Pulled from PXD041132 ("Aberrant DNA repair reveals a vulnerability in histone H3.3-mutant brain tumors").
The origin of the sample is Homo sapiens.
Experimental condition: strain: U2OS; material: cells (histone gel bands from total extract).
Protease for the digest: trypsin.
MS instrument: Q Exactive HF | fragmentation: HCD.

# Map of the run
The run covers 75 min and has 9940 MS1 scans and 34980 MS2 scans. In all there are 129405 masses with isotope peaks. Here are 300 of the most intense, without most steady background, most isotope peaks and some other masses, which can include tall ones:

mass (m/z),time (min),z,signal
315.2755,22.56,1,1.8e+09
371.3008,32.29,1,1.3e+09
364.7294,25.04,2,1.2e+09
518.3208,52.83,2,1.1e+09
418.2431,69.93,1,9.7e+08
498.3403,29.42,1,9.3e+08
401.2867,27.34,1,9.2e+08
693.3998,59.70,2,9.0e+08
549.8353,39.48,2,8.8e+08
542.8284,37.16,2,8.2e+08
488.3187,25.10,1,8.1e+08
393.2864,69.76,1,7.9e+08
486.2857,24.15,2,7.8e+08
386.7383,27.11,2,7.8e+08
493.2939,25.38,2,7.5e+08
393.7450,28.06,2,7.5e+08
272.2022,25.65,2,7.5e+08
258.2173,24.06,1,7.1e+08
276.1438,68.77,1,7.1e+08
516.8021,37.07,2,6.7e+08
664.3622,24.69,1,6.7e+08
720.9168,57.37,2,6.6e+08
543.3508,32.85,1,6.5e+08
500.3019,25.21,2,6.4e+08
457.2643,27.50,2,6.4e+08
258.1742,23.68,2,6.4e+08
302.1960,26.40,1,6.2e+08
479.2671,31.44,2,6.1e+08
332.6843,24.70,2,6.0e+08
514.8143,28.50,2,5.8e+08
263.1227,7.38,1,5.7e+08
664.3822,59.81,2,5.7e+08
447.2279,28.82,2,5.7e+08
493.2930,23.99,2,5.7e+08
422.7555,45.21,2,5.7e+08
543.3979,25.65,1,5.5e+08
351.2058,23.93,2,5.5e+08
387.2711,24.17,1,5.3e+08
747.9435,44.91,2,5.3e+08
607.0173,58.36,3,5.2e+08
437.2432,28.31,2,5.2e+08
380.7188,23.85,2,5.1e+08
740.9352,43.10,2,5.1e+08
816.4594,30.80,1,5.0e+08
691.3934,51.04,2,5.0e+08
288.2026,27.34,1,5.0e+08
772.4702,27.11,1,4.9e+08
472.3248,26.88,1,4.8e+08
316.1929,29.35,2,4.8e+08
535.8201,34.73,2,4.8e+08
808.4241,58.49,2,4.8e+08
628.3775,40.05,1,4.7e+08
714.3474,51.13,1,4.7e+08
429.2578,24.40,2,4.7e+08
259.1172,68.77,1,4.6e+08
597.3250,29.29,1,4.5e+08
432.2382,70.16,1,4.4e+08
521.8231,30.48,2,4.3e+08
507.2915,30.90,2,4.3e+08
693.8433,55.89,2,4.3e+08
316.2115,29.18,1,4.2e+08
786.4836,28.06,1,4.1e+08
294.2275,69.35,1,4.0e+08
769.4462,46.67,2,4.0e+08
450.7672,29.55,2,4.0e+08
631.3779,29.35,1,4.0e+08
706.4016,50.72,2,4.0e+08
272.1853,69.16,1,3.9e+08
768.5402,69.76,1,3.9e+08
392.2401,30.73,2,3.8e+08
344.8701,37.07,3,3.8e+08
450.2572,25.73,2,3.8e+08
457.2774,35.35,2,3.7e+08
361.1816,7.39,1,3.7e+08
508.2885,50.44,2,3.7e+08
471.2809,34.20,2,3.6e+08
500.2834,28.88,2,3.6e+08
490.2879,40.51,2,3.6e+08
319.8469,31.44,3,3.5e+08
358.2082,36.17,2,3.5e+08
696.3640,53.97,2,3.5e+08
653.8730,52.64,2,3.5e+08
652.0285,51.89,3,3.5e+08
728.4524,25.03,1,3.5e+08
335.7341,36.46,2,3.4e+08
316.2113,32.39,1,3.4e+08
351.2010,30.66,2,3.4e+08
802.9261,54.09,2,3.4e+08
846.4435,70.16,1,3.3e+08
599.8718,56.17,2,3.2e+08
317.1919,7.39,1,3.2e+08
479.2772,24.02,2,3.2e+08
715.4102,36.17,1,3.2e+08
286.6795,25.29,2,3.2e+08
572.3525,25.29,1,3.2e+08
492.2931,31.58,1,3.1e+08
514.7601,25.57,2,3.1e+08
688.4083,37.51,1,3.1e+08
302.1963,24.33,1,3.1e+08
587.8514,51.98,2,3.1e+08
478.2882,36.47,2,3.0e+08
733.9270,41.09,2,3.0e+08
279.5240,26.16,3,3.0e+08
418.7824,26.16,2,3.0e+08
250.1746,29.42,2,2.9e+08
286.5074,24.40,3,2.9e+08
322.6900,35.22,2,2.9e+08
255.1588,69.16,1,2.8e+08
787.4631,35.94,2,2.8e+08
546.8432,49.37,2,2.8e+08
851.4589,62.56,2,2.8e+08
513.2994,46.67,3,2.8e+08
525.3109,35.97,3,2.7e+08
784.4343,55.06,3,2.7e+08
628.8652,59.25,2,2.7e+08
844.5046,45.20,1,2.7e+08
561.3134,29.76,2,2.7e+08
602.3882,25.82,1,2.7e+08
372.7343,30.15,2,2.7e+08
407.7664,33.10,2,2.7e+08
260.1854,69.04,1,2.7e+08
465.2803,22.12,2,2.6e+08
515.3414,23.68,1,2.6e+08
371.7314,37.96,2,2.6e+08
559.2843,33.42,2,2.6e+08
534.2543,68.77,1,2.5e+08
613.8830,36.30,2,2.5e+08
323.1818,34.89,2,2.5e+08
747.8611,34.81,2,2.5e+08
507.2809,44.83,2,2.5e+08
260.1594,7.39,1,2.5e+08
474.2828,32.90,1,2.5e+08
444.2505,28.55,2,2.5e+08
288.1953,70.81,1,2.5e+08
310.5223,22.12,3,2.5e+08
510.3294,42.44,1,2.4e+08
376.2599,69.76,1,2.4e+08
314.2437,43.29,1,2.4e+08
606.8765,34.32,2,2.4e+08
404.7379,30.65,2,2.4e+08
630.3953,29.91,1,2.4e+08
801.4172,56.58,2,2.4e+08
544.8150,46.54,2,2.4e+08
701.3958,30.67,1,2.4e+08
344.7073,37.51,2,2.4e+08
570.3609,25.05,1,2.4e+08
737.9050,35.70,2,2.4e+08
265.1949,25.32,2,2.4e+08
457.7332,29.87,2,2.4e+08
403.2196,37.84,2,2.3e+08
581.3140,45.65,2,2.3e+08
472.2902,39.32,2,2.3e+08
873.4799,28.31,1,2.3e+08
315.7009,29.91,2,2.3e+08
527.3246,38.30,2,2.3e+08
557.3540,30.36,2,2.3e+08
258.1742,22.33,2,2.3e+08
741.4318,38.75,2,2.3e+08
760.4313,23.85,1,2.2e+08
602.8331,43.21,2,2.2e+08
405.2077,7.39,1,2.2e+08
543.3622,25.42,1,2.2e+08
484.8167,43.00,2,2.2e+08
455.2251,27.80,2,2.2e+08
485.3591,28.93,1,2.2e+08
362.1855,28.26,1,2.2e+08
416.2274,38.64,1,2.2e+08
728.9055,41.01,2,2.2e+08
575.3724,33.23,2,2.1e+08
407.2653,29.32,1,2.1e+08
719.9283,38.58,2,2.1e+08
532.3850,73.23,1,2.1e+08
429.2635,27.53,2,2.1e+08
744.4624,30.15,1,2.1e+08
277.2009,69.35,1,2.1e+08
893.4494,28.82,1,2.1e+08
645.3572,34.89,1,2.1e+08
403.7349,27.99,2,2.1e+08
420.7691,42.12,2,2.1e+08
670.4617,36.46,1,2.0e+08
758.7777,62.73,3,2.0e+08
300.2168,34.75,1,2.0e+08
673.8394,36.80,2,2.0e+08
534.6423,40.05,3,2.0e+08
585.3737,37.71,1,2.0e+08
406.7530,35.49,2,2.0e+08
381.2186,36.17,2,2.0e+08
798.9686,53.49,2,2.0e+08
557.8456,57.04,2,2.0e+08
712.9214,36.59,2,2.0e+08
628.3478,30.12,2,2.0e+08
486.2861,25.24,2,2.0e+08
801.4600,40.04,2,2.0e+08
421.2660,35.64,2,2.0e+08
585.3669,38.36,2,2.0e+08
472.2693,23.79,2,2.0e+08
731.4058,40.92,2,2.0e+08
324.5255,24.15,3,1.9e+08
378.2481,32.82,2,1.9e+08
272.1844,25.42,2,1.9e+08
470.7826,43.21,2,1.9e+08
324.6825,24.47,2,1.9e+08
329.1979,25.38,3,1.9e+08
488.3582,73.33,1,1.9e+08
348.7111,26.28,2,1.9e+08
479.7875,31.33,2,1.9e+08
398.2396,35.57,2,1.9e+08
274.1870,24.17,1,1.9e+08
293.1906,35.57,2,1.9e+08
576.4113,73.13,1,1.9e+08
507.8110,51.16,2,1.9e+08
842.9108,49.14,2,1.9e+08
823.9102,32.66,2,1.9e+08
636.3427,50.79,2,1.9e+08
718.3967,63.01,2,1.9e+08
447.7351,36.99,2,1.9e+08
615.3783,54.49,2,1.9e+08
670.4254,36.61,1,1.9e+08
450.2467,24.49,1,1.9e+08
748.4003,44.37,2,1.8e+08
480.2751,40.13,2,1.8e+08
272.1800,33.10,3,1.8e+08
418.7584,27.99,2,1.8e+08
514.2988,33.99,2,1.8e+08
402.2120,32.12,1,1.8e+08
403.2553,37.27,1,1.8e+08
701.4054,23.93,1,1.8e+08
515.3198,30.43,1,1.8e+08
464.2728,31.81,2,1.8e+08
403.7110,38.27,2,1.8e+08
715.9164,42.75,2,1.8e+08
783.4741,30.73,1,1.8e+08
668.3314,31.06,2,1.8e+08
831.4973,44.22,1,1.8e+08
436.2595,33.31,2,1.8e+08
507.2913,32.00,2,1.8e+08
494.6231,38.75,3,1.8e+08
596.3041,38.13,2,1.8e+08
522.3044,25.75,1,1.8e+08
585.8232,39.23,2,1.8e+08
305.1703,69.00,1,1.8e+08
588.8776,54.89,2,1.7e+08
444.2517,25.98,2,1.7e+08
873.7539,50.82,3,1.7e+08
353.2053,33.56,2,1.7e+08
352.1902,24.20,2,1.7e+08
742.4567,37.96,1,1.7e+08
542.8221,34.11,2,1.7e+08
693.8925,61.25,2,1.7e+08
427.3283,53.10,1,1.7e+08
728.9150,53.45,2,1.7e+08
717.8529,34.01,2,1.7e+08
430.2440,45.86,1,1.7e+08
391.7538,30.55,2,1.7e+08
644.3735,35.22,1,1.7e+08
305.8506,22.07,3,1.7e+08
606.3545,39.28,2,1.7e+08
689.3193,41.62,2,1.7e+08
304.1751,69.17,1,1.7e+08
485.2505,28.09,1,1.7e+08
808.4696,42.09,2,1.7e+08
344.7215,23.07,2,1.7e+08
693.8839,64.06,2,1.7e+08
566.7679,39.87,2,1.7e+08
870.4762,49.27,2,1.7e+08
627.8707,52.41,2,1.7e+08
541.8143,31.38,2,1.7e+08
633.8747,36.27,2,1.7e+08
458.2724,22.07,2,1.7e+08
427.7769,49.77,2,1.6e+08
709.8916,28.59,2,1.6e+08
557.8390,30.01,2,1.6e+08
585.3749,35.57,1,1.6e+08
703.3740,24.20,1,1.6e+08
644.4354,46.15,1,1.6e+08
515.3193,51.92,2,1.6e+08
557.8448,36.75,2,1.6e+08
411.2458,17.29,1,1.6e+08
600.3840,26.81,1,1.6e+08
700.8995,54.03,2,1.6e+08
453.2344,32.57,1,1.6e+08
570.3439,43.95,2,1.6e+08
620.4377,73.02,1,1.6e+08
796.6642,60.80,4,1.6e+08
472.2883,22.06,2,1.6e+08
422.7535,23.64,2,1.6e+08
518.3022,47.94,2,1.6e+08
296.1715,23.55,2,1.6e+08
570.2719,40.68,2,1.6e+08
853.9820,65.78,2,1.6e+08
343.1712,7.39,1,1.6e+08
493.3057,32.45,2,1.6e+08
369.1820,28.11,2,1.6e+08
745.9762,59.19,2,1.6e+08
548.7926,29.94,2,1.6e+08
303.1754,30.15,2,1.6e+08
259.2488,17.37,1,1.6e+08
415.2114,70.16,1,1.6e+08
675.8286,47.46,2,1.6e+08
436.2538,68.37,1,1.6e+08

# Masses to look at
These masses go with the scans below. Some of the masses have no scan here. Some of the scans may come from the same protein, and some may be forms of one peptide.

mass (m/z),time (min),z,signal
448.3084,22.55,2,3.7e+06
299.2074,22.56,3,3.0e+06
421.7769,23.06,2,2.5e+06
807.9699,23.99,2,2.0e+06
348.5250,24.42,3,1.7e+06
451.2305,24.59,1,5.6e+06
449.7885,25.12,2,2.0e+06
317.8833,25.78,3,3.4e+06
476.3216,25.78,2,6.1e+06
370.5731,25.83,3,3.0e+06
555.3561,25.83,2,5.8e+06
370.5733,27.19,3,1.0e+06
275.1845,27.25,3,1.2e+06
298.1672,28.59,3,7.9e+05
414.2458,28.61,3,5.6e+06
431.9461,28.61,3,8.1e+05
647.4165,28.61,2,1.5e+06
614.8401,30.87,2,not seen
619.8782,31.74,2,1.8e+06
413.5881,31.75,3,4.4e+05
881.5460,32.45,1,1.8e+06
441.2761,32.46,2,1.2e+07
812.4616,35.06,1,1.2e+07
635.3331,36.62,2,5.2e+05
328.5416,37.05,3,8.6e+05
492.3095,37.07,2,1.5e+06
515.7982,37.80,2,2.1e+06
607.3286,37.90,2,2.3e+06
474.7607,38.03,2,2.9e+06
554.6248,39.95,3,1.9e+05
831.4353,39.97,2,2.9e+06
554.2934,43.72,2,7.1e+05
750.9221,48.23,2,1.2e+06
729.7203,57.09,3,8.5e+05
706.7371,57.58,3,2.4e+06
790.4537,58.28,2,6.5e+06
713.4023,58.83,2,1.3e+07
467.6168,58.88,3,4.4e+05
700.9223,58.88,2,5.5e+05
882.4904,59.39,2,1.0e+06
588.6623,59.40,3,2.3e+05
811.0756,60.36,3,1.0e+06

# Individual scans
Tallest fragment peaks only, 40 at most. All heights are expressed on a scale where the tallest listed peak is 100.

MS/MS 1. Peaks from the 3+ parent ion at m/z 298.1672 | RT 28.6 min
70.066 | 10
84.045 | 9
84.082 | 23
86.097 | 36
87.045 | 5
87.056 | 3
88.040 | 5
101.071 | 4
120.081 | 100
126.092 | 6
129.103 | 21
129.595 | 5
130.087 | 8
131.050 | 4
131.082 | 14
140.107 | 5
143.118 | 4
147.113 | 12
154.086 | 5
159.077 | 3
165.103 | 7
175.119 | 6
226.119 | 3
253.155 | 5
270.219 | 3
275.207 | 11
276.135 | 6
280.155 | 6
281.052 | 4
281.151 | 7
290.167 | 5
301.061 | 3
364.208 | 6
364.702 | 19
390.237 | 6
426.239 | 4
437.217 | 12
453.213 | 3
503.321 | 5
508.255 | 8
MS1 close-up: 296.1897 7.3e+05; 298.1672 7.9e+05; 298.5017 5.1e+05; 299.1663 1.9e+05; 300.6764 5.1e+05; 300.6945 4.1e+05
Candidate sequences:
- FQNLDKK - 0.99
From: Actin-related protein 2/3 complex subunit 1B (ARPC1B, O15143)
Peak assignments: 120.081 (imm F), 86.097 (imm L/I), 84.082 (imm K-NH3), 129.103 (y1-H2O), 364.702 (y6-NH3++), 147.113 (y1), 275.207 (y2), 84.045 (imm Q-NH3), 130.087 (y1-NH3), 390.237 (y3), 276.135 (b2), 364.208 (y6-H2O++), 88.040 (imm D), 129.595 (y2-NH3++), 503.321 (y4), 101.071 (imm Q), 87.056 (imm N)

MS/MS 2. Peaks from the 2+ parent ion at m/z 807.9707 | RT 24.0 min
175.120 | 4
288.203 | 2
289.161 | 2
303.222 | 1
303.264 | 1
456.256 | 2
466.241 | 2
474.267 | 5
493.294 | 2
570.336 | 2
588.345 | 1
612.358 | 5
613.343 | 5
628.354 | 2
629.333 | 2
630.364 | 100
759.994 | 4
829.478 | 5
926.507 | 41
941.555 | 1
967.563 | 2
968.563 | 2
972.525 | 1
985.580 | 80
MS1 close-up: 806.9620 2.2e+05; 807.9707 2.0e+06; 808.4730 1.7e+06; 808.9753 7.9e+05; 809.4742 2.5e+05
Candidate sequences: none found

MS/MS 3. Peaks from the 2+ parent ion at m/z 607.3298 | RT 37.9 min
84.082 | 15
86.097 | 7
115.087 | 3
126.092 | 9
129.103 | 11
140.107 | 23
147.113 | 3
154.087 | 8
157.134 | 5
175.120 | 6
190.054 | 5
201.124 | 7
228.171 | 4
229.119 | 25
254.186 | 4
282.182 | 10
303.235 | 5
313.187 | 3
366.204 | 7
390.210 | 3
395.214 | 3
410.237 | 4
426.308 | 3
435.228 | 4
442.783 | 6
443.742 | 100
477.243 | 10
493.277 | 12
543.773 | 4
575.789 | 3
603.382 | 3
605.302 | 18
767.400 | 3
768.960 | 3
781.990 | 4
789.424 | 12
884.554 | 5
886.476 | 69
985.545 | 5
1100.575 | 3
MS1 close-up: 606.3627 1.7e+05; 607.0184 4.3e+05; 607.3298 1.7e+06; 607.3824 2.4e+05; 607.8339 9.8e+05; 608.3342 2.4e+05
Candidate sequences:
- LDVPK(prop)QSSQR - 0.90
From: Actin-related protein 2/3 complex subunit 1B (ARPC1B, O15143)
Peak assignments: 443.742 (y7++), 886.476 (y7), 229.119 (b2), 605.302 (y5), 493.277 (y8++), 789.424 (y6), 477.243 (y4), 282.182 (int. PK(prop)), 86.097 (imm L/I), 201.124 (a2), 175.120 (y1), 985.545 (y8), 435.228 (y7-NH3++), 254.186 (int. PK(prop)-CO), 1100.575 (y9), 313.187 (int. K(prop)Q), 390.210 (y3), 395.214 (y6++)

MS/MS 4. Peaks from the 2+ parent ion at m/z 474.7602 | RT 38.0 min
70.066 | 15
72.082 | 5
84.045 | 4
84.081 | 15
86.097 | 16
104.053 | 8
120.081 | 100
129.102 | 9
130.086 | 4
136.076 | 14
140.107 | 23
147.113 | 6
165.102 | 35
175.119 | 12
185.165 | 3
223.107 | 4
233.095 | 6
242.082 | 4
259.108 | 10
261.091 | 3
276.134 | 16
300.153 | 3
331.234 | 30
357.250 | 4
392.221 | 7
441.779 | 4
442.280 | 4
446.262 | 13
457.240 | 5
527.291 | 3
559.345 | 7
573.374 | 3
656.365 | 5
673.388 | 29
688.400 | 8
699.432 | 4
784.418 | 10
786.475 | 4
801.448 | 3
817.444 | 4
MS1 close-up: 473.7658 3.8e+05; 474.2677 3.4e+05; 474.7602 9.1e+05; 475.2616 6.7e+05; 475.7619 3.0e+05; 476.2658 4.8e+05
Compared with scan 1, this peptide measures about 56.03 Da heavier. Recurring here: scan 1's b2 and y1. Moved by the same mass: that scan's y2 to 331.234, y3 to 446.262, y4 to 559.345.
Candidate sequences:
- FQNLDK(prop)K - 0.90
From: Actin-related protein 2/3 complex subunit 1B (ARPC1B, O15143)
Peak assignments: 120.081 (imm F), 331.234 (y2), 673.388 (y5), 86.097 (imm L/I), 276.134 (b2), 84.081 (imm K-NH3), 446.262 (y3), 259.108 (b2-NH3), 784.418 (y6-NH3), 129.102 (y1-H2O), 559.345 (y4), 392.221 (y6-H2O++), 147.113 (y1), 656.365 (y5-NH3), 84.045 (imm Q-NH3), 130.086 (y1-NH3), 300.153 (int. DK(prop)), 801.448 (y6)

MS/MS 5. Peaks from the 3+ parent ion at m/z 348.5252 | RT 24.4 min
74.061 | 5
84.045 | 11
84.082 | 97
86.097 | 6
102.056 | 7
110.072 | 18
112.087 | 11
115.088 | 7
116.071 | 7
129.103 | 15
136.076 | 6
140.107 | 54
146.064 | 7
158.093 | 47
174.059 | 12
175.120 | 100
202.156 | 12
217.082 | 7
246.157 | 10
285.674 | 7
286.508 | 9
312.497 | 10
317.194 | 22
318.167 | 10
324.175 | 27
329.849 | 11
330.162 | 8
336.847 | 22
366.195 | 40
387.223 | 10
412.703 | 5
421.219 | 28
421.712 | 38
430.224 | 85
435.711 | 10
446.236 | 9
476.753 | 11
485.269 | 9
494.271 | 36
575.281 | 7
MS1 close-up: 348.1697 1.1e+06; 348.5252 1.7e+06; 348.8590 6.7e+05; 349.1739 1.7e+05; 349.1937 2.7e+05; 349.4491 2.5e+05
Candidate sequences:
- K(prop)QREEAAR - 0.80
- (prop)-KQREEAAR - 0.10
From: 28 kDa heat- and acid-stable phosphoprotein (PDAP1, Q13442)
Peak assignments (best match): 175.120 (y1), 430.224 (y7++), 158.093 (y1-NH3), 366.195 (y6++), 421.712 (y7-NH3++), 421.219 (y7-H2O++), 317.194 (y3), 84.045 (imm E-H2O), 112.087 (imm R-NH3), 246.157 (y2), 446.236 (y4), 102.056 (imm E), 575.281 (y5)

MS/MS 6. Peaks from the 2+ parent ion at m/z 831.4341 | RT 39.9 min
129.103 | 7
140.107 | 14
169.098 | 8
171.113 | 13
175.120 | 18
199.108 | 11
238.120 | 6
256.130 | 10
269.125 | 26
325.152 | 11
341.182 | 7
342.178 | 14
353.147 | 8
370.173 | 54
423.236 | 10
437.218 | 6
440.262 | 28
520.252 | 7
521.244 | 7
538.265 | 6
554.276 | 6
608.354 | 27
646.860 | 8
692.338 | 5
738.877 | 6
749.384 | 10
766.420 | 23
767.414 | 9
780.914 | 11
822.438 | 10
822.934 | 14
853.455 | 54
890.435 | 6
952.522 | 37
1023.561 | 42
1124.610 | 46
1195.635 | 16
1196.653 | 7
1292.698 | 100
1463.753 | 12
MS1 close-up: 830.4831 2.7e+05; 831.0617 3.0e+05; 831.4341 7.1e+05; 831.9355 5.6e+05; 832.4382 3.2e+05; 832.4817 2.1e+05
Candidate sequences:
- TPGNPATAVSGTPAPPAR - 0.99
From: Y-box-binding protein 2 (YBX2, Q9Y2T7)
Peak assignments: 1292.698 (y14), 853.455 (y9), 370.173 (b4), 1124.610 (y12), 1023.561 (y11), 952.522 (y10), 440.262 (y4), 608.354 (y6), 269.125 (int. PGN), 766.420 (y8), 175.120 (y1), 1195.635 (y13), 822.934 (precursor-H2O++ isotope), 342.178 (a4), 171.113 (a2), 1463.753 (y16), 780.914 (y17++), 199.108 (b2), 423.236 (y4-NH3), 256.130 (b3), 822.438 (precursor-H2O++), 353.147 (b4-NH3), 169.098 (int. PA), 646.860 (y14++), 520.252 (b6-H2O), 341.182 (int. PATA), 238.120 (b3-H2O), 538.265 (b6), 437.218 (int. PGNPA), 692.338 (b8-H2O)

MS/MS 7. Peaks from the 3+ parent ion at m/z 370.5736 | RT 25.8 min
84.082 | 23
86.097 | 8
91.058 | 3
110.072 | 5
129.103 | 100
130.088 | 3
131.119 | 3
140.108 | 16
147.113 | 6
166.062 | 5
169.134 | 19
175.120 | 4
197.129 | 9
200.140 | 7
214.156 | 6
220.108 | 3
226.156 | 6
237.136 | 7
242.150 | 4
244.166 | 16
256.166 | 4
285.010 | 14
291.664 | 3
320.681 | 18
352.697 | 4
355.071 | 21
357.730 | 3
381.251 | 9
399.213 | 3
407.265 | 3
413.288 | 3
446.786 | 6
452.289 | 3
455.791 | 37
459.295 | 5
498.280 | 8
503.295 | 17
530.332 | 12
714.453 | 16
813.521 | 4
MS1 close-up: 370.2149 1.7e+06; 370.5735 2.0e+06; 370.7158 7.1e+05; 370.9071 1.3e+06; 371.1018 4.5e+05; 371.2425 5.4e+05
Candidate sequences:
- AKPVK(prop)ASKPK - 0.90
From: Histone H1.0 (H1-0, P07305)
Peak assignments: 129.103 (y1-H2O), 455.791 (y8++), 84.082 (imm K-NH3), 244.166 (y2), 714.453 (y6), 530.332 (y5), 381.251 (int. PVK(prop)), 200.140 (b2), 147.113 (y1), 226.156 (y2-H2O), 446.786 (y8-H2O++), 459.295 (y4), 813.521 (y7), 407.265 (y7++), 130.088 (y1-NH3), 452.289 (int. PVK(prop)A), 357.730 (y6++)

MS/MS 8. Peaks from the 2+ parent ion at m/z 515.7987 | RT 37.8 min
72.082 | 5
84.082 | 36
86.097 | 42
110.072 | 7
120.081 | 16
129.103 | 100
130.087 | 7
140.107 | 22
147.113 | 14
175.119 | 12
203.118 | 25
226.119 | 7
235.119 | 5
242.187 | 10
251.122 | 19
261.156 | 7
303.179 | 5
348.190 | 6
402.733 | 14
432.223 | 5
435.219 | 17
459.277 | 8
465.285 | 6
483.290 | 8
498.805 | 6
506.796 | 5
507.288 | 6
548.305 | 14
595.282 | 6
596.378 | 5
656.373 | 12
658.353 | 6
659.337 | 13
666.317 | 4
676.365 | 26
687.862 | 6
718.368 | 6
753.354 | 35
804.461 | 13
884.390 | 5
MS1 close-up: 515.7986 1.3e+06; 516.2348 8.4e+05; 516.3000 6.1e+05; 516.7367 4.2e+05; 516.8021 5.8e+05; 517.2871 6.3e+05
Candidate sequences:
- (ac)-ALKQISSNK - 0.99
From: S-formylglutathione hydrolase (ESD, P10768)
Peak assignments: 129.103 (y1-H2O), 86.097 (imm L/I), 84.082 (imm K-NH3), 676.365 (y6), 435.219 (y4), 402.733 (y7++), 548.305 (y5), 147.113 (y1), 804.461 (y7), 659.337 (y6-NH3), 483.290 (b4), 459.277 (y8++), 130.087 (y1-NH3), 261.156 (y2), 348.190 (y3), 507.288 (precursor-NH3++), 658.353 (y6-H2O), 465.285 (b4-H2O), 596.378 (b5), 506.796 (precursor-H2O++)
Probably mixed in: FMSAYEQR [z=2] - 175.119 (y1), 303.179 (y2), 432.223 (y3), 595.282 (y4), 753.354 (y6), 884.390 (y7)

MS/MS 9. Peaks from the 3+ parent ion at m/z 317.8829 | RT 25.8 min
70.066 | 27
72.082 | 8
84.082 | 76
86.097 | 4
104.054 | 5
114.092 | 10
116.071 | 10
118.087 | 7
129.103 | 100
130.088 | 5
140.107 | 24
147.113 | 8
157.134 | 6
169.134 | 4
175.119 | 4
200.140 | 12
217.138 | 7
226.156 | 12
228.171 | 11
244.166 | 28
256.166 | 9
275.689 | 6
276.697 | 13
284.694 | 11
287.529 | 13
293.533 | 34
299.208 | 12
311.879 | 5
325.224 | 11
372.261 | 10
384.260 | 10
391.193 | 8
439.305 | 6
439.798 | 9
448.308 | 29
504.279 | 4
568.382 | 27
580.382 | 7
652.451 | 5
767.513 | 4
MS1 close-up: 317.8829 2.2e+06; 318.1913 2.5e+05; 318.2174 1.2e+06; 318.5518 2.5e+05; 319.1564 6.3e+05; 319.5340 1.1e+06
Candidate sequences:
- K(prop)AKPVKPK - 0.80
From: Histone H1.0 (H1-0, P07305), if the peptide is right
Peak assignments: 129.103 (y1-H2O), 84.082 (imm K-NH3), 244.166 (y2), 70.066 (imm P), 568.382 (y5), 226.156 (y2-H2O), 325.224 (int. KPV), 228.171 (a2), 284.694 (y5++), 384.260 (b3), 372.261 (y3), 256.166 (b2), 147.113 (y1), 72.082 (imm V), 580.382 (b5), 157.134 (a1), 130.088 (y1-NH3), 311.879 (precursor-H2O+++), 767.513 (y7)

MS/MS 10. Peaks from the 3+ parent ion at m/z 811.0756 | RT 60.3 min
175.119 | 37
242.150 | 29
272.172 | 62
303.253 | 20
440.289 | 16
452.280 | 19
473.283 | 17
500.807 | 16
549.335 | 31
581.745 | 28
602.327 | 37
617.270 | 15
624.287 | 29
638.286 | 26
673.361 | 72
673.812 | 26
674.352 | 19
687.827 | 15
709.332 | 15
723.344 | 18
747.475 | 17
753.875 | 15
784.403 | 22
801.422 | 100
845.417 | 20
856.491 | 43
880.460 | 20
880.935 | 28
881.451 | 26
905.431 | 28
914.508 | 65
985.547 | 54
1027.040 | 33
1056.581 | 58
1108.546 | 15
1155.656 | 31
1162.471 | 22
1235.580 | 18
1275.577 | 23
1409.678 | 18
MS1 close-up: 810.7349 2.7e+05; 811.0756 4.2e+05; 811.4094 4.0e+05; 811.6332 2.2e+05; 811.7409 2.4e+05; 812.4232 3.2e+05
Candidate sequences:
- STDHPKYSDMIVAAIQAEK(prop)NR picked at isotope +1 - 0.90
From: Histone H1.0 (H1-0, P07305)
Peak assignments: 801.422 (y6), 673.361 (y5), 914.508 (y7), 1056.581 (y9), 985.547 (y8), 602.327 (y4), 175.119 (y1), 1155.656 (y10), 242.150 (int. IQ), 581.745 (b10++), 638.286 (b11++), 1275.577 (b11), 1162.471 (b10), 784.403 (y6-NH3), 723.344 (b13++), 473.283 (y3), 687.827 (b12++)

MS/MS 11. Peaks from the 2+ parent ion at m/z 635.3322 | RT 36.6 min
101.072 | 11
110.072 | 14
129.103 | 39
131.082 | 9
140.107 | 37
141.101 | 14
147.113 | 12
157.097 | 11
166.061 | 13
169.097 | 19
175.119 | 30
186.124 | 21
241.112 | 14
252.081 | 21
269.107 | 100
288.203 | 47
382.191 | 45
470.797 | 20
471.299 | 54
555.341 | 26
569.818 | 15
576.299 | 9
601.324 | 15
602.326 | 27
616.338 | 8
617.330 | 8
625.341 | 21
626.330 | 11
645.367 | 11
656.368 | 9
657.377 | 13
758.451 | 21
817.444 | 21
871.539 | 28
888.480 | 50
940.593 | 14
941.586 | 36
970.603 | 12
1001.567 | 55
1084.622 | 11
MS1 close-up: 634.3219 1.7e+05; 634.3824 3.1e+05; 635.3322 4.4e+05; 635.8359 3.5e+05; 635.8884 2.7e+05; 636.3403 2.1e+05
Candidate sequences:
- MHLAGK(prop)TEQAK - 0.85
From: 28 kDa heat- and acid-stable phosphoprotein (PDAP1, Q13442)
Peak assignments: 269.107 (b2), 1001.567 (y9), 888.480 (y8), 382.191 (b3), 129.103 (y1-H2O), 817.444 (y7), 569.818 (y10++), 241.112 (a2), 110.072 (imm H), 147.113 (y1), 626.330 (precursor-H2O++), 101.072 (imm Q), 576.299 (y5)

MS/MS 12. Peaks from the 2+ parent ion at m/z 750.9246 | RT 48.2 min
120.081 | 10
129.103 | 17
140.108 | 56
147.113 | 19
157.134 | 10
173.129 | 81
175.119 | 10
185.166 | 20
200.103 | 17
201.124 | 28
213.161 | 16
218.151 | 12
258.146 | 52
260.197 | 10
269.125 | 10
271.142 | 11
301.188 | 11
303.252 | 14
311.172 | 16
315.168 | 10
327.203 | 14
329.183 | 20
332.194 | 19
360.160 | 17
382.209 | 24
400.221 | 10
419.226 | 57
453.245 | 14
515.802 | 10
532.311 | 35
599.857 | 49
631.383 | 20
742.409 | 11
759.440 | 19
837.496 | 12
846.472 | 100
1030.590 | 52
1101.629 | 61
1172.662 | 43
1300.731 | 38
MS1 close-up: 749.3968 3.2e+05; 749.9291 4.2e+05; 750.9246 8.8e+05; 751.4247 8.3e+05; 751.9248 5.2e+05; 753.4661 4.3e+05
Candidate sequences:
- SIGAAAK(prop)SQVISNAK - 0.90
From: Heat shock 70 kDa protein 4 (HSPA4, P34932)
Peak assignments: 846.472 (y8), 173.129 (a2), 1101.629 (y10), 419.226 (y4), 1030.590 (y9), 258.146 (b3), 1172.662 (y11), 1300.731 (y13), 532.311 (y5), 201.124 (b2), 382.209 (b5-H2O), 631.383 (y6), 185.166 (int. VI-CO), 329.183 (b4), 147.113 (y1), 332.194 (y3), 759.440 (y7), 200.103 (int. GAA), 129.103 (y1-H2O), 311.172 (b4-H2O), 213.161 (int. VI), 327.203 (int. AAK(prop)), 453.245 (b6-H2O), 218.151 (y2), 742.409 (b8), 301.188 (a4), 271.142 (int. GAAA), 515.802 (y9++), 400.221 (b5), 315.168 (y3-NH3)

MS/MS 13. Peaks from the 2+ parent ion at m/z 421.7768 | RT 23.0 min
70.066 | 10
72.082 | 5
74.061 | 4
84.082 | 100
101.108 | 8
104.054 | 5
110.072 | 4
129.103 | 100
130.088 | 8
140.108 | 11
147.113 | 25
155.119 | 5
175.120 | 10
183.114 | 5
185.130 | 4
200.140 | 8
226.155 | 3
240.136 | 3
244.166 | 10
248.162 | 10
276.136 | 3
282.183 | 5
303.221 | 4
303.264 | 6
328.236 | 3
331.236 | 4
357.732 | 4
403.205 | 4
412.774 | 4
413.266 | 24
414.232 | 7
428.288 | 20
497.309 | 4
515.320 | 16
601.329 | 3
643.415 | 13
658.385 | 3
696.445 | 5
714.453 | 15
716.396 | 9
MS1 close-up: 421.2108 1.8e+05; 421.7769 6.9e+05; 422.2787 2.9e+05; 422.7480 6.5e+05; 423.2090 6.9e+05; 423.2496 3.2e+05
Candidate sequences:
- KASKPK(prop)K - 0.60
- KAKSPK(prop)K - 0.30
From: Histone H1.0 (H1-0, P07305), if the peptide is right
Peak assignments (best match): 129.103 (y1-H2O), 84.082 (imm K-NH3), 147.113 (y1), 413.266 (precursor-NH3++), 428.288 (y3), 714.453 (y6), 643.415 (y5), 70.066 (imm P), 130.088 (y1-NH3), 200.140 (b2), 101.108 (a1), 183.114 (b2-NH3), 696.445 (b6), 331.236 (y2), 412.774 (precursor-H2O++), 357.732 (y6++), 497.309 (int. SKPK(prop))

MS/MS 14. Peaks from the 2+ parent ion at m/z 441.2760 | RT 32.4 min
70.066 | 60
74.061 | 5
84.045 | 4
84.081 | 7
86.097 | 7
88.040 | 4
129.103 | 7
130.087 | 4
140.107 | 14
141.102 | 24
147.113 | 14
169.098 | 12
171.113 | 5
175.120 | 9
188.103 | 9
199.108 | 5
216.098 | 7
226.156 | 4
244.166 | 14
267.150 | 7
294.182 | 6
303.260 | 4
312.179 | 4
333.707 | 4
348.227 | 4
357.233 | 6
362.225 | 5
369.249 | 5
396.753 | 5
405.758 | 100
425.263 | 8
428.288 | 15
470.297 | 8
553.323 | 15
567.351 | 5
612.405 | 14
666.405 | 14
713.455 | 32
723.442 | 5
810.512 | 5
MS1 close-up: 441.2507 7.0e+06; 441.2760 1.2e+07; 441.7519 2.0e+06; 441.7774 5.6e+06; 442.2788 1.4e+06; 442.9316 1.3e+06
Candidate sequences:
- APTK(prop)K(prop)PK - 0.90
From: Histone H1.0 (H1-0, P07305)
Peak assignments: 405.758 (y6++), 70.066 (imm P), 713.455 (y5), 141.102 (a2), 428.288 (y3), 147.113 (y1), 244.166 (y2), 612.405 (y4), 169.098 (b2), 470.297 (int. TK(prop)K(prop)), 84.081 (imm K-NH3), 129.103 (y1-H2O), 357.233 (y5++), 171.113 (int. PT-CO), 199.108 (int. PT), 396.753 (y6-H2O++), 810.512 (y6), 74.061 (imm T), 369.249 (int. K(prop)K(prop)), 567.351 (int. PTK(prop)K(prop)), 348.227 (y5-H2O++), 226.156 (y2-H2O), 130.087 (y1-NH3)

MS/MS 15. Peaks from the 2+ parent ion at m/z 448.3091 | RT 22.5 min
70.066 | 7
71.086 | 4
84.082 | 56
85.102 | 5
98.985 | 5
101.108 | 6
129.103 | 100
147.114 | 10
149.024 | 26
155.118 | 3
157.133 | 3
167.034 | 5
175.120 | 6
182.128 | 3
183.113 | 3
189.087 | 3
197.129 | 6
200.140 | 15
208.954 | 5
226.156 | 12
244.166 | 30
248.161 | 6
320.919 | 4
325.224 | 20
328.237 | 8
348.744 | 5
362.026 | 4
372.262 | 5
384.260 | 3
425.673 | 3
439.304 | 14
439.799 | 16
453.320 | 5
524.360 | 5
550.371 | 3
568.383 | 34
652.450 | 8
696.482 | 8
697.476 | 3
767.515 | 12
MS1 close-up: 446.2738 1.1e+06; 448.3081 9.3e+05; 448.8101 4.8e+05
Candidate sequences:
- KAKPVKPK - 0.99
From: Histone H1.0 (H1-0, P07305)
Peak assignments: 129.103 (y1-H2O), 84.082 (imm K-NH3), 568.383 (y5), 244.166 (y2), 325.224 (int. KPV), 439.799 (precursor-NH3++), 200.140 (b2), 439.304 (precursor-H2O++), 767.515 (y7), 226.156 (y2-H2O), 147.114 (y1), 328.237 (b3), 696.482 (y6), 652.450 (b6), 70.066 (imm P), 101.108 (a1), 197.129 (int. PV), 524.360 (b5), 348.744 (y6++), 372.262 (y3), 453.320 (y4-H2O), 384.260 (y7++), 183.113 (b2-NH3), 182.128 (b2-H2O)

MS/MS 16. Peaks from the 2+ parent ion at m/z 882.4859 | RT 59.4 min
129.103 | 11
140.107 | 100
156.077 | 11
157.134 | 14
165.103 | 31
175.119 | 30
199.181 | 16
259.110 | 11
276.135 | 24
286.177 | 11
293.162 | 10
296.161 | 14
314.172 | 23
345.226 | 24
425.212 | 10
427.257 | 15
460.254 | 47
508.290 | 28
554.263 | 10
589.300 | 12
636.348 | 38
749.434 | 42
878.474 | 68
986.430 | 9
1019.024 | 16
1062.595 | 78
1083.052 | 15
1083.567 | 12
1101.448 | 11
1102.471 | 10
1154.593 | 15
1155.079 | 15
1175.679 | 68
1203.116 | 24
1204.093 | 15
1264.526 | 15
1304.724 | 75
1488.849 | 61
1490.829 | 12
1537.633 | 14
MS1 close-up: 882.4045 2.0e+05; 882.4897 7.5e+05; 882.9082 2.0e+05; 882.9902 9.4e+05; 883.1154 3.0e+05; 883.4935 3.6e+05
Candidate sequences:
- FQK(prop)ELK(prop)EIQYGIR - 0.90
From: Branched-chain-amino-acid aminotransferase, mitochondrial (BCAT2, O15382)
Peak assignments: 1062.595 (y8), 1304.724 (y10), 1175.679 (y9), 878.474 (y7), 1488.849 (y11), 460.254 (b3), 749.434 (y6), 636.348 (y5), 175.119 (y1), 508.290 (y4), 276.135 (b2), 345.226 (y3), 314.172 (int. K(prop)E), 427.257 (int. K(prop)EL), 296.161 (int. K(prop)E-H2O), 589.300 (b4), 259.110 (b2-NH3), 286.177 (int. K(prop)E-CO)

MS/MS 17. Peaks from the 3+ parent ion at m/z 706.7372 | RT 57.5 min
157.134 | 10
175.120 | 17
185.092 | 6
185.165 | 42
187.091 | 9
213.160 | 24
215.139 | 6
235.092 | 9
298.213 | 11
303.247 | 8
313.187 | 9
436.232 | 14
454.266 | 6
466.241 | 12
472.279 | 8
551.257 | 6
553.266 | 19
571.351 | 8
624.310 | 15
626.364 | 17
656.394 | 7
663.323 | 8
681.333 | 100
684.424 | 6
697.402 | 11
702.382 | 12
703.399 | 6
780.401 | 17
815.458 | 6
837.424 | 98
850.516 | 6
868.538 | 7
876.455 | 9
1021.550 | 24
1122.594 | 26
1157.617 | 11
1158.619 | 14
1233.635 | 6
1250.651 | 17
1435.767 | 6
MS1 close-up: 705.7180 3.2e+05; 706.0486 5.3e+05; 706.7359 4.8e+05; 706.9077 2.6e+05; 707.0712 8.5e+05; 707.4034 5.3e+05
Candidate sequences:
- LVTTGVLK(prop)QTK(prop)GVGASGSFR - 0.90
From: Histone H1.0 (H1-0, P07305)
Peak assignments: 681.333 (y7), 837.424 (y9), 185.165 (a2), 1122.594 (y11), 213.160 (b2), 1021.550 (y10), 553.266 (y5), 1250.651 (y12), 175.120 (y1), 780.401 (y8), 624.310 (y6), 466.241 (y4), 298.213 (int. LK(prop)), 313.187 (int. K(prop)Q), 472.279 (b5), 663.323 (y7-H2O), 571.351 (b6), 454.266 (b5-H2O), 684.424 (b7), 815.458 (y15-NH3++), 1233.635 (y12-NH3)

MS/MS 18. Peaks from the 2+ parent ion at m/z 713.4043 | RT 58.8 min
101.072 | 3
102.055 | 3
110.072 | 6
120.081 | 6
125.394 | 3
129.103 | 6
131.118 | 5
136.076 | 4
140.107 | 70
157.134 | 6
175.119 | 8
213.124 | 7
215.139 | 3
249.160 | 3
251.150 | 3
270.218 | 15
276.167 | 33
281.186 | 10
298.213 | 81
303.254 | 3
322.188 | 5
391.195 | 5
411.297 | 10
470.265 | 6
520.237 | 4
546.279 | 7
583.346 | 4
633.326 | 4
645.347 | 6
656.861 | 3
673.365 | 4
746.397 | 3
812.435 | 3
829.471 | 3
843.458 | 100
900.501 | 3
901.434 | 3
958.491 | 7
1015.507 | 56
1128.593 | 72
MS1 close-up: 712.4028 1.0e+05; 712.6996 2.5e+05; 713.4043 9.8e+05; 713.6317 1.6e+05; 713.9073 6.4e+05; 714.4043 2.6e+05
Candidate sequences:
- IK(prop)IGDPLLEDTR - 0.90
From: 4-trimethylaminobutyraldehyde dehydrogenase (ALDH9A1, P49189)
Peak assignments: 843.458 (y7), 298.213 (b2), 1128.593 (y10), 1015.507 (y9), 276.167 (y2), 270.218 (a2), 411.297 (b3), 281.186 (b2-NH3), 175.119 (y1), 958.491 (y8), 470.265 (int. K(prop)IGD), 391.195 (y3), 633.326 (y5), 520.237 (y4), 583.346 (b5), 656.861 (y11++), 102.055 (imm E)

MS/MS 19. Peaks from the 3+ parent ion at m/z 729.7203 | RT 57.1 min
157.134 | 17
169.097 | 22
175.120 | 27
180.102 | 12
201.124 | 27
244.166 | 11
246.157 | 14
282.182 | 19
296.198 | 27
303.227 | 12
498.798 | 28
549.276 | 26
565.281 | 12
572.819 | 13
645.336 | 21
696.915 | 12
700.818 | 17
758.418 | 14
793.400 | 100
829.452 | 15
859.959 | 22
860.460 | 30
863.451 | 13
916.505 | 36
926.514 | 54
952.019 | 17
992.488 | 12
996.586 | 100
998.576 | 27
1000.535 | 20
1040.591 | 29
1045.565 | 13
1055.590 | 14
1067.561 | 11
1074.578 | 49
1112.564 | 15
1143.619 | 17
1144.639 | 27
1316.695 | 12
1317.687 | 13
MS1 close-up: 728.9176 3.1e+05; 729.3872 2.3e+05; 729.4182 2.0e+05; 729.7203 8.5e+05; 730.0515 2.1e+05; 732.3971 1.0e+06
Candidate sequences:
- GEPAIYRPLDPK(prop)PFPNYR picked at isotope +1 - 0.40
From: Double-stranded RNA-binding protein Staufen homolog 2 (STAU2, Q9NUL3), if the peptide is right
Peak assignments: 793.400 (y6), 1074.578 (y8), 916.505 (y14++), 860.460 (y13++ isotope), 175.120 (y1), 549.276 (y4), 859.959 (y13++), 1000.535 (y16++), 282.182 (int. PAI), 952.019 (y15++), 1112.564 (b10)

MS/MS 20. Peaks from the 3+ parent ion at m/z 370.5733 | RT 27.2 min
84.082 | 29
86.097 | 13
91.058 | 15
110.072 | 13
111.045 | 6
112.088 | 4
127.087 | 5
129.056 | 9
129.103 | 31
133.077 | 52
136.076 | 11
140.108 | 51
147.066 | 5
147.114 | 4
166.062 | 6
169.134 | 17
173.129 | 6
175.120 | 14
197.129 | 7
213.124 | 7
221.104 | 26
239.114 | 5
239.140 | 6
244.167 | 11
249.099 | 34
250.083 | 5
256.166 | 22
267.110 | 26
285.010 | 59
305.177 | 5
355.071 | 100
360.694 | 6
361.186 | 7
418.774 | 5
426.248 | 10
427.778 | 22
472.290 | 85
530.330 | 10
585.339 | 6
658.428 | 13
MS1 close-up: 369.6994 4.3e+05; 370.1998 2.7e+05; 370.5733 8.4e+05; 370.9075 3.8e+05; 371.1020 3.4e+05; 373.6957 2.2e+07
Candidate sequences:
- AK(prop)PVKASKPK - 0.40
From: Histone H1.0 (H1-0, P07305), if the peptide is right
Peak assignments: 129.103 (y1-H2O), 84.082 (imm K-NH3), 256.166 (b2), 427.778 (y8++), 658.428 (y6), 244.167 (y2), 530.330 (y5), 239.140 (b2-NH3), 418.774 (y8-H2O++), 147.114 (y1)

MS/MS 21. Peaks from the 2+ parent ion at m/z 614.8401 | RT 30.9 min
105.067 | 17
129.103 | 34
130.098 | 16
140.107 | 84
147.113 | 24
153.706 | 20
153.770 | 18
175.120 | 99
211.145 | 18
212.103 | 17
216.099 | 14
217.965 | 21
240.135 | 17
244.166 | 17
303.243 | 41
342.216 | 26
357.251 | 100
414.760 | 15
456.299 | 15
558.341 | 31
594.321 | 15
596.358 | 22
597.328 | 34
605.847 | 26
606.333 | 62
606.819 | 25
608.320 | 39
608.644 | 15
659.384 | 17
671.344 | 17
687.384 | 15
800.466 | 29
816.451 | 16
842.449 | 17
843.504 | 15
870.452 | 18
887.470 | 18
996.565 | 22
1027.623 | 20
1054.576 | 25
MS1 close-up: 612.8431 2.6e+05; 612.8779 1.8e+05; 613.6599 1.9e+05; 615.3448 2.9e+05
Candidate sequences:
- SQGRLEAQK(prop)R - 0.90
From: Nucleobindin-1 (NUCB1, Q02818)
Peak assignments: 175.120 (y1), 606.333 (precursor-NH3++), 558.341 (y4), 800.466 (y6), 342.216 (y2-NH3), 605.847 (precursor-H2O++), 1054.576 (b9), 996.565 (y8-NH3), 870.452 (b8), 842.449 (a8), 671.344 (b6), 687.384 (y5), 216.099 (b2)

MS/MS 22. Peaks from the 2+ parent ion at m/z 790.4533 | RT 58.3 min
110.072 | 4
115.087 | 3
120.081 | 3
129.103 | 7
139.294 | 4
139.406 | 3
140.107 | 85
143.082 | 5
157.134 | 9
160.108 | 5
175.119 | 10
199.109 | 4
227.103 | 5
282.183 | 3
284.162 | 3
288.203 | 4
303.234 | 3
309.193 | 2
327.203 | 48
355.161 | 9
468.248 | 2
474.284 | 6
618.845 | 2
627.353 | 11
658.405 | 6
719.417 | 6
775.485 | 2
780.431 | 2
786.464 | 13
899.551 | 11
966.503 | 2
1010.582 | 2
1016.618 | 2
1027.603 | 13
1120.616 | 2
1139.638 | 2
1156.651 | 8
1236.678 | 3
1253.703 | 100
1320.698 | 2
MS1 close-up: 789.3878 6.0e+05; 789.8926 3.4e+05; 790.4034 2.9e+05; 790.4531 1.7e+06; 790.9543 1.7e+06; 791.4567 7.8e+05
Candidate sequences:
- AAK(prop)PEQIQK(prop)WIR - 0.90
From: Serine/threonine-protein kinase VRK1 (VRK1, Q99986)
Peak assignments: 1253.703 (y9), 327.203 (b3), 1027.603 (y7), 786.464 (y5), 627.353 (y9++), 899.551 (y6), 175.119 (y1), 355.161 (int. PEQ), 1156.651 (y8), 719.417 (y10++), 474.284 (y3), 658.405 (y4), 227.103 (int. PE), 143.082 (b2), 288.203 (y2), 199.109 (int. PE-CO), 282.183 (int. K(prop)P), 115.087 (a2), 1236.678 (y9-NH3), 309.193 (b3-H2O), 618.845 (y9-NH3++), 1010.582 (y7-NH3), 780.431 (int. PEQIQK(prop)), 468.248 (int. PEQI)

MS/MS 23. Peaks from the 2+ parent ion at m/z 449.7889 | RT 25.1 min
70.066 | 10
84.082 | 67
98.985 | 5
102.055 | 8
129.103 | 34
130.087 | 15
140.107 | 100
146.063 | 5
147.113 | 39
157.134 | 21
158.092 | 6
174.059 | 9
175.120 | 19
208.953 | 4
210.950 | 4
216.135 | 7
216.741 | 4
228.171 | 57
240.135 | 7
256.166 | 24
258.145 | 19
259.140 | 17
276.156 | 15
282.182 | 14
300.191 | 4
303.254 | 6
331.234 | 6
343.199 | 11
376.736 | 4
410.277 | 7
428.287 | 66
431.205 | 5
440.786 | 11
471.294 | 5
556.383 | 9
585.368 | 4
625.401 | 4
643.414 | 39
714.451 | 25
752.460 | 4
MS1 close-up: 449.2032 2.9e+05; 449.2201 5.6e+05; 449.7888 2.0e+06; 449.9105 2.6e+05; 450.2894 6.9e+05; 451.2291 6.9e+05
Candidate sequences:
- K(prop)ASKPK(prop)K - 0.80
- (prop)-KASKPK(prop)K - 0.10
From: Histone H1.0 (H1-0, P07305)
Peak assignments (best match): 84.082 (imm K-NH3), 428.287 (y3), 228.171 (a2), 643.414 (y5), 147.113 (y1), 129.103 (y1-H2O), 714.451 (y6), 256.166 (b2), 157.134 (a1), 130.087 (y1-NH3), 282.182 (int. PK(prop)), 343.199 (b3), 440.786 (precursor-H2O++), 70.066 (imm P), 556.383 (y4), 410.277 (y3-H2O), 216.135 (int. SK), 331.234 (y2), 471.294 (b4), 625.401 (y5-H2O), 752.460 (b6), 376.736 (b6++)

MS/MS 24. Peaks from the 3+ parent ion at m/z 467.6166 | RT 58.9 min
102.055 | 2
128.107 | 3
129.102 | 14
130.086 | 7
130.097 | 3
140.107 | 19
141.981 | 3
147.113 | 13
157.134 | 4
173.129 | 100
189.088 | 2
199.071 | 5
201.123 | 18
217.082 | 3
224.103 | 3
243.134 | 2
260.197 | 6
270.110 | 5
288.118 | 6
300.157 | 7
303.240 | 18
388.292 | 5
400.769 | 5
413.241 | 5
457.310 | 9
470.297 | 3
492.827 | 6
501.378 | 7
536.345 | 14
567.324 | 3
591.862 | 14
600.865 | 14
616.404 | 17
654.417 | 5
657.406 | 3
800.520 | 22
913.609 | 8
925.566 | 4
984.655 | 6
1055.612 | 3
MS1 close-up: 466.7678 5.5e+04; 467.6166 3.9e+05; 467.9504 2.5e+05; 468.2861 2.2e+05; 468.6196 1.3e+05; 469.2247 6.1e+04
Candidate sequences:
- SLESALK(prop)DLKIK - 0.90
From: Actin-related protein 2/3 complex subunit 1B (ARPC1B, O15143)
Peak assignments: 173.129 (a2), 800.520 (y6), 201.123 (b2), 616.404 (y5), 536.345 (y9++), 129.102 (y1-H2O), 591.862 (y10-H2O++), 600.865 (y10++), 147.113 (y1), 457.310 (y7++), 913.609 (y7), 300.157 (int. K(prop)D), 130.086 (y1-NH3), 501.378 (y4), 288.118 (int. ESA), 260.197 (y2), 492.827 (y8++), 984.655 (y8), 388.292 (y3), 199.071 (int. ES-H2O), 400.769 (y6++), 270.110 (int. ESA-H2O), 413.241 (int. LK(prop)D), 470.297 (int. DLKI), 657.406 (y11++), 217.082 (int. ES), 189.088 (int. ES-CO), 243.134 (int. LE), 102.055 (imm E)

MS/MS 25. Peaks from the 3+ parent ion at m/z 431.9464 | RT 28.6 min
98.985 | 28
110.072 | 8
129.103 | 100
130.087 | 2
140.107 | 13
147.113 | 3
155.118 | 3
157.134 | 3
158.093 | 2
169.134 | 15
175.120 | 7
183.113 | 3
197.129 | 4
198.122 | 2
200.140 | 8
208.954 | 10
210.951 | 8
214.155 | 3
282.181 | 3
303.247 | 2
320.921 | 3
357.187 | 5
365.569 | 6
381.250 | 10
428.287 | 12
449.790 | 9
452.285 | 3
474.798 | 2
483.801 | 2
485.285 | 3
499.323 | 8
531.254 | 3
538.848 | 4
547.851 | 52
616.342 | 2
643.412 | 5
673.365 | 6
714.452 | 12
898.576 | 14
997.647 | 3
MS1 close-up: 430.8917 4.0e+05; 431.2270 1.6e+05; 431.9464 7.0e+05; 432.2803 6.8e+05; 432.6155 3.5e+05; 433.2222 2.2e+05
Relative to scan 7, the neutral mass is about 184.12 Da heavier. Recurring here: scan 7's b2 and y1. Moved by the same mass, divided by the ion's charge: that scan's y2 to 428.287 (y3 here), y4 to 643.412 (y5 here), y5 to 714.452 (y6 here), y6 to 898.576 (y7 here), y6++ to 449.790 (y7++ here).
Candidate sequences:
- AKPVK(prop)ASKPK(prop)K - 0.85
From: Histone H1.0 (H1-0, P07305)
Peak assignments: 129.103 (y1-H2O), 547.851 (y9++), 898.576 (y7), 714.452 (y6), 428.287 (y3), 381.250 (int. PVK(prop)), 449.790 (y7++), 200.140 (b2), 499.323 (y8++), 365.569 (y9+++), 643.412 (y5), 538.848 (y9-H2O++), 452.285 (int. PVK(prop)A), 147.113 (y1), 183.113 (b2-NH3), 997.647 (y8), 282.181 (b5-NH3++), 130.087 (y1-NH3)

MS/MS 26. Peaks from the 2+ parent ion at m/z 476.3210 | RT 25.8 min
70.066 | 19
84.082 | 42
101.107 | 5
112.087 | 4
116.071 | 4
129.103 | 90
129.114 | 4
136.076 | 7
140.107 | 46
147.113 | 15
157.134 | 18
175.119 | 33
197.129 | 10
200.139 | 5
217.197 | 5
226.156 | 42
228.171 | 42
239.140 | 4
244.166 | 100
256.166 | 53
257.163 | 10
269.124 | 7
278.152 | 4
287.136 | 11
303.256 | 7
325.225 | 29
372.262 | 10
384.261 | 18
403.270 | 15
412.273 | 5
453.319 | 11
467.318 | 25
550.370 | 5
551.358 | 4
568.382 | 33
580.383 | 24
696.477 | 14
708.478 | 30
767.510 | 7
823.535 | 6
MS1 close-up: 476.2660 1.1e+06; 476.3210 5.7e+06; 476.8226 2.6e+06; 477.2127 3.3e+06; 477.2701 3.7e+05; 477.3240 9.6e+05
Against scan 15, this peptide measures about 56.02 Da heavier. Shared peaks include that scan's y1, y2, y3, y5, y6 and y7. Moved by the same mass: scan 15's b2 to 256.166, b3 to 384.261, b5 to 580.383, b6 to 708.478.
Candidate sequences:
- K(prop)AKPVKPK - 0.85
From: Histone H1.0 (H1-0, P07305)
Peak assignments: 244.166 (y2), 129.103 (y1-H2O), 256.166 (b2), 228.171 (a2), 226.156 (y2-H2O), 84.082 (imm K-NH3), 568.382 (y5), 708.478 (b6), 325.225 (int. KPV), 467.318 (precursor-H2O++), 580.383 (b5), 70.066 (imm P), 384.261 (b3), 157.134 (a1), 147.113 (y1), 403.270 (b7++), 696.477 (y6), 453.319 (y4-H2O), 197.129 (int. PV), 372.262 (y3), 767.510 (y7), 101.107 (imm K), 200.139 (int. AK), 239.140 (b2-NH3), 551.358 (y5-NH3)

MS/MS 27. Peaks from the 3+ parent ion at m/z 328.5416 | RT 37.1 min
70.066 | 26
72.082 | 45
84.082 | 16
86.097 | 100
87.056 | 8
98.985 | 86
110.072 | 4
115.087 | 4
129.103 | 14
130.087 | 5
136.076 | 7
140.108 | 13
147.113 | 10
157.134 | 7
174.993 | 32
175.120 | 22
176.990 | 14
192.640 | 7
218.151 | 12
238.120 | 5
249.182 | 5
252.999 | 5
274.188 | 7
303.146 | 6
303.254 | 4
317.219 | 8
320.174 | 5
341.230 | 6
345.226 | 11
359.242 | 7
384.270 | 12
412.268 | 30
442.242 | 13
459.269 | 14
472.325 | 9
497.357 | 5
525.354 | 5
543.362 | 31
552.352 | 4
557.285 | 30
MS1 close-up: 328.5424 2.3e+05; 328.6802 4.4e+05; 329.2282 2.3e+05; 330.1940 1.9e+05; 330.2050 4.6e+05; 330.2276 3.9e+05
Candidate sequences:
- IRAALNAVR - 0.99
From: Na(+)/H(+) exchange regulatory cofactor NHE-RF1 (NHERF1, O14745)
Peak assignments: 86.097 (imm L/I), 72.082 (imm V), 412.268 (b4), 175.120 (y1), 459.269 (y4), 442.242 (y4-NH3), 384.270 (a4), 345.226 (y3), 87.056 (imm N), 274.188 (y2), 341.230 (b3), 497.357 (a5), 525.354 (b5)

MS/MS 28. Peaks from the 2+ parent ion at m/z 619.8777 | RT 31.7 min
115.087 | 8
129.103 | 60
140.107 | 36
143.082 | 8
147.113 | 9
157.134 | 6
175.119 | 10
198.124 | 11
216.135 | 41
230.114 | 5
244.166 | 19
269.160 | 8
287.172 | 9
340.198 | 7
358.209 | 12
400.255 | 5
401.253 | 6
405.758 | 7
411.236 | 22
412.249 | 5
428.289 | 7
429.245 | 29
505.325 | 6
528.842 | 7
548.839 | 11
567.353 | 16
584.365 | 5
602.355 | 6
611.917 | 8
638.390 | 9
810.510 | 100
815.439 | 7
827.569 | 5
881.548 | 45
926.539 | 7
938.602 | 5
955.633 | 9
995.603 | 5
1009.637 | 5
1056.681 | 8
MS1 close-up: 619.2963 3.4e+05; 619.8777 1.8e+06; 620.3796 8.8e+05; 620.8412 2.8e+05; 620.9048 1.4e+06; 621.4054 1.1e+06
Against scan 14, the neutral mass is about 357.20 Da heavier. Recurring here: that scan's y1, y2, y3, y6 and y6++.
Candidate sequences:
- AASKAPTK(prop)K(prop)PK - 0.85
From: Histone H1.0 (H1-0, P07305)
Peak assignments: 810.510 (y6), 129.103 (y1-H2O), 881.548 (y7), 216.135 (int. SK), 429.245 (b5), 411.236 (b5-H2O), 244.166 (y2), 567.353 (int. PTK(prop)K(prop)), 358.209 (b4), 548.839 (y9++), 198.124 (int. SK-H2O), 287.172 (int. ASK), 147.113 (y1), 143.082 (b2), 115.087 (a2), 269.160 (int. ASK-H2O), 340.198 (b4-H2O), 428.289 (y3), 405.758 (y6++), 401.253 (a5), 505.325 (y8++), 1009.637 (y8), 584.365 (y10++), 230.114 (b3)

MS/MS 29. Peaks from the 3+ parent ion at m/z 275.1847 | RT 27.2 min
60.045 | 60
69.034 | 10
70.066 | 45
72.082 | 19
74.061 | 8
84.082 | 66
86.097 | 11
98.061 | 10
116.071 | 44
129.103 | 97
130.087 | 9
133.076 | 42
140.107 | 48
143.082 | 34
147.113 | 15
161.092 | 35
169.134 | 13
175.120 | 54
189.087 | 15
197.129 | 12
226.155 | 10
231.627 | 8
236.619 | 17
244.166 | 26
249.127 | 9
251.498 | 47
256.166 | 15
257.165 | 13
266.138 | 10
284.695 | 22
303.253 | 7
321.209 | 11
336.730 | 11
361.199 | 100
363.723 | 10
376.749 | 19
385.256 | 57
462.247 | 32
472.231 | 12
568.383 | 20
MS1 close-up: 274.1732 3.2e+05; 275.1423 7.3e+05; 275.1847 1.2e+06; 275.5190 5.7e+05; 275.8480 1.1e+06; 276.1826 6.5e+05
Relative to scan 26, the neutral mass is about 128.10 Da lighter. Recurring here: that scan's y1, y2 and y5. Shifted by that mass: that scan's b3 to 256.166 (b2 here).
Candidate sequences:
- AK(prop)PVKPK - 0.70
From: Histone H1.0 (H1-0, P07305), if the peptide is right
Peak assignments: 129.103 (y1-H2O), 84.082 (imm K-NH3), 70.066 (imm P), 244.166 (y2), 284.695 (y5++), 568.383 (y5), 72.082 (imm V), 147.113 (y1), 256.166 (b2), 226.155 (y2-H2O), 130.087 (y1-NH3), 74.061 (y1++)

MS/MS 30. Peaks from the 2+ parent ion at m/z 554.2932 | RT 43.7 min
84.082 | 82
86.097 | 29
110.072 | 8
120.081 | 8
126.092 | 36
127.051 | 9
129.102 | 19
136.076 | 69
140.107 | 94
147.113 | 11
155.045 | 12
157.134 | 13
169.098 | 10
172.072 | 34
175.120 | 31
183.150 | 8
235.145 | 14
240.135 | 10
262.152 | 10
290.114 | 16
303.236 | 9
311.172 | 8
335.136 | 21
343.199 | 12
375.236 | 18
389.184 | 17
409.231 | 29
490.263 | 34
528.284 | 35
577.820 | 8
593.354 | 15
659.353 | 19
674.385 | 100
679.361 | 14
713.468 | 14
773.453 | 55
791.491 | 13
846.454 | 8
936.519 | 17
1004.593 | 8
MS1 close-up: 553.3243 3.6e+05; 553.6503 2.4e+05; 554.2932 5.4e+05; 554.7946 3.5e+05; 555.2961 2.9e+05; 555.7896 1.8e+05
Candidate sequences:
- GNYVK(prop)DLSR - 0.90
From: Carboxy-terminal domain RNA polymerase II polypeptide A small phosphatase 1 (CTDSP1, Q9GZU7) (or a close relative)
Peak assignments: 674.385 (y5), 136.076 (imm Y), 773.453 (y6), 172.072 (b2), 490.263 (y4), 175.120 (y1), 86.097 (imm L/I), 335.136 (b3), 375.236 (y3), 936.519 (y7), 155.045 (b2-NH3), 262.152 (y2)

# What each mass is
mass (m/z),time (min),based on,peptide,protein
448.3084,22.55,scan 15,KAKPVKPK,H1-0
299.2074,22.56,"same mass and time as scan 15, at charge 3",KAKPVKPK,H1-0
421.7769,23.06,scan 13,KASKPK(prop)K (uncertain),"H1-0, if the peptide is right"
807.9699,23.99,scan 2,unassigned,-
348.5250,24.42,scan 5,K(prop)QREEAAR (site uncertain),PDAP1
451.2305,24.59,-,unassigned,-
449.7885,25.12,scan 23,K(prop)ASKPK(prop)K (site uncertain),H1-0
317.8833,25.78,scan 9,K(prop)AKPVKPK (uncertain),"H1-0, if the peptide is right"
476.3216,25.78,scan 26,K(prop)AKPVKPK,H1-0
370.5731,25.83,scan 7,AKPVK(prop)ASKPK,H1-0
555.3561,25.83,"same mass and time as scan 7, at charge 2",AKPVK(prop)ASKPK,H1-0
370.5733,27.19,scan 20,AK(prop)PVKASKPK (only a guess),"H1-0, if the peptide is right"
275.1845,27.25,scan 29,AK(prop)PVKPK (uncertain),"H1-0, if the peptide is right"
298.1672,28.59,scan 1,FQNLDKK,ARPC1B
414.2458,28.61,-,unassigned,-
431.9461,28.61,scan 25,AKPVK(prop)ASKPK(prop)K,H1-0
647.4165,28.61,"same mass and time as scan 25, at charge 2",AKPVK(prop)ASKPK(prop)K,H1-0
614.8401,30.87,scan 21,SQGRLEAQK(prop)R,NUCB1
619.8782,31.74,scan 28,AASKAPTK(prop)K(prop)PK,H1-0
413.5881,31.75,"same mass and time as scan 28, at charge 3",AASKAPTK(prop)K(prop)PK,H1-0
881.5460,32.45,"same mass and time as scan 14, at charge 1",APTK(prop)K(prop)PK,H1-0
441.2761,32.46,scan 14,APTK(prop)K(prop)PK,H1-0
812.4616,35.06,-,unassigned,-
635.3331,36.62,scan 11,MHLAGK(prop)TEQAK,PDAP1
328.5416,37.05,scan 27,IRAALNAVR,NHERF1
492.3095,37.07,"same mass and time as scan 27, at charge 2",IRAALNAVR,NHERF1
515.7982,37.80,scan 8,(ac)-ALKQISSNK,ESD
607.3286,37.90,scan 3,LDVPK(prop)QSSQR,ARPC1B
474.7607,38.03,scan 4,FQNLDK(prop)K,ARPC1B
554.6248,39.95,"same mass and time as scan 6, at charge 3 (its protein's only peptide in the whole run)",TPGNPATAVSGTPAPPAR,YBX2 (rests on one peptide)
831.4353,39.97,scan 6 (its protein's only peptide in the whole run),TPGNPATAVSGTPAPPAR,YBX2 (rests on one peptide)
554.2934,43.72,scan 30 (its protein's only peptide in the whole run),GNYVK(prop)DLSR,CTDSP1 (or a close relative) (rests on one peptide)
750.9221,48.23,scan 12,SIGAAAK(prop)SQVISNAK,HSPA4
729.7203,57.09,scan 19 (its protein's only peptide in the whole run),GEPAIYRPLDPK(prop)PFPNYR picked at isotope +1 (only a guess),"STAU2, if the peptide is right (rests on one peptide)"
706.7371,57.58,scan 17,LVTTGVLK(prop)QTK(prop)GVGASGSFR,H1-0
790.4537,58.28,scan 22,AAK(prop)PEQIQK(prop)WIR,VRK1
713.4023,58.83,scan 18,IK(prop)IGDPLLEDTR,ALDH9A1
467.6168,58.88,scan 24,SLESALK(prop)DLKIK,ARPC1B
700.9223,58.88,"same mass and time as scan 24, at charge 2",SLESALK(prop)DLKIK,ARPC1B
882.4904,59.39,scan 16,FQK(prop)ELK(prop)EIQYGIR,BCAT2
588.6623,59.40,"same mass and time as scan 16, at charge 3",FQK(prop)ELK(prop)EIQYGIR,BCAT2
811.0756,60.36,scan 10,STDHPKYSDMIVAAIQAEK(prop)NR picked at isotope +1,H1-0

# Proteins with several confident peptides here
- Scans 1, 3, 4 and 24: 3 peptides of Actin-related protein 2/3 complex subunit 1B (ARPC1B, O15143). These scans cover residues 285-294, 302-308 and 361-372 of its 372 residues.
- Scans 5 and 11: 2 peptides of 28 kDa heat- and acid-stable phosphoprotein (PDAP1, Q13442). These scans cover residues 127-137 and 148-155 of its 181 residues.
- Scans 7, 10, 14, 15, 17, 23, 25, 26 and 28: 8 peptides of Histone H1.0 (H1-0, P07305). These scans cover residues 22-42, 75-94, 122-139 and 165-182 of its 194 residues. Scans 9, 13, 20 and 29 may belong here too.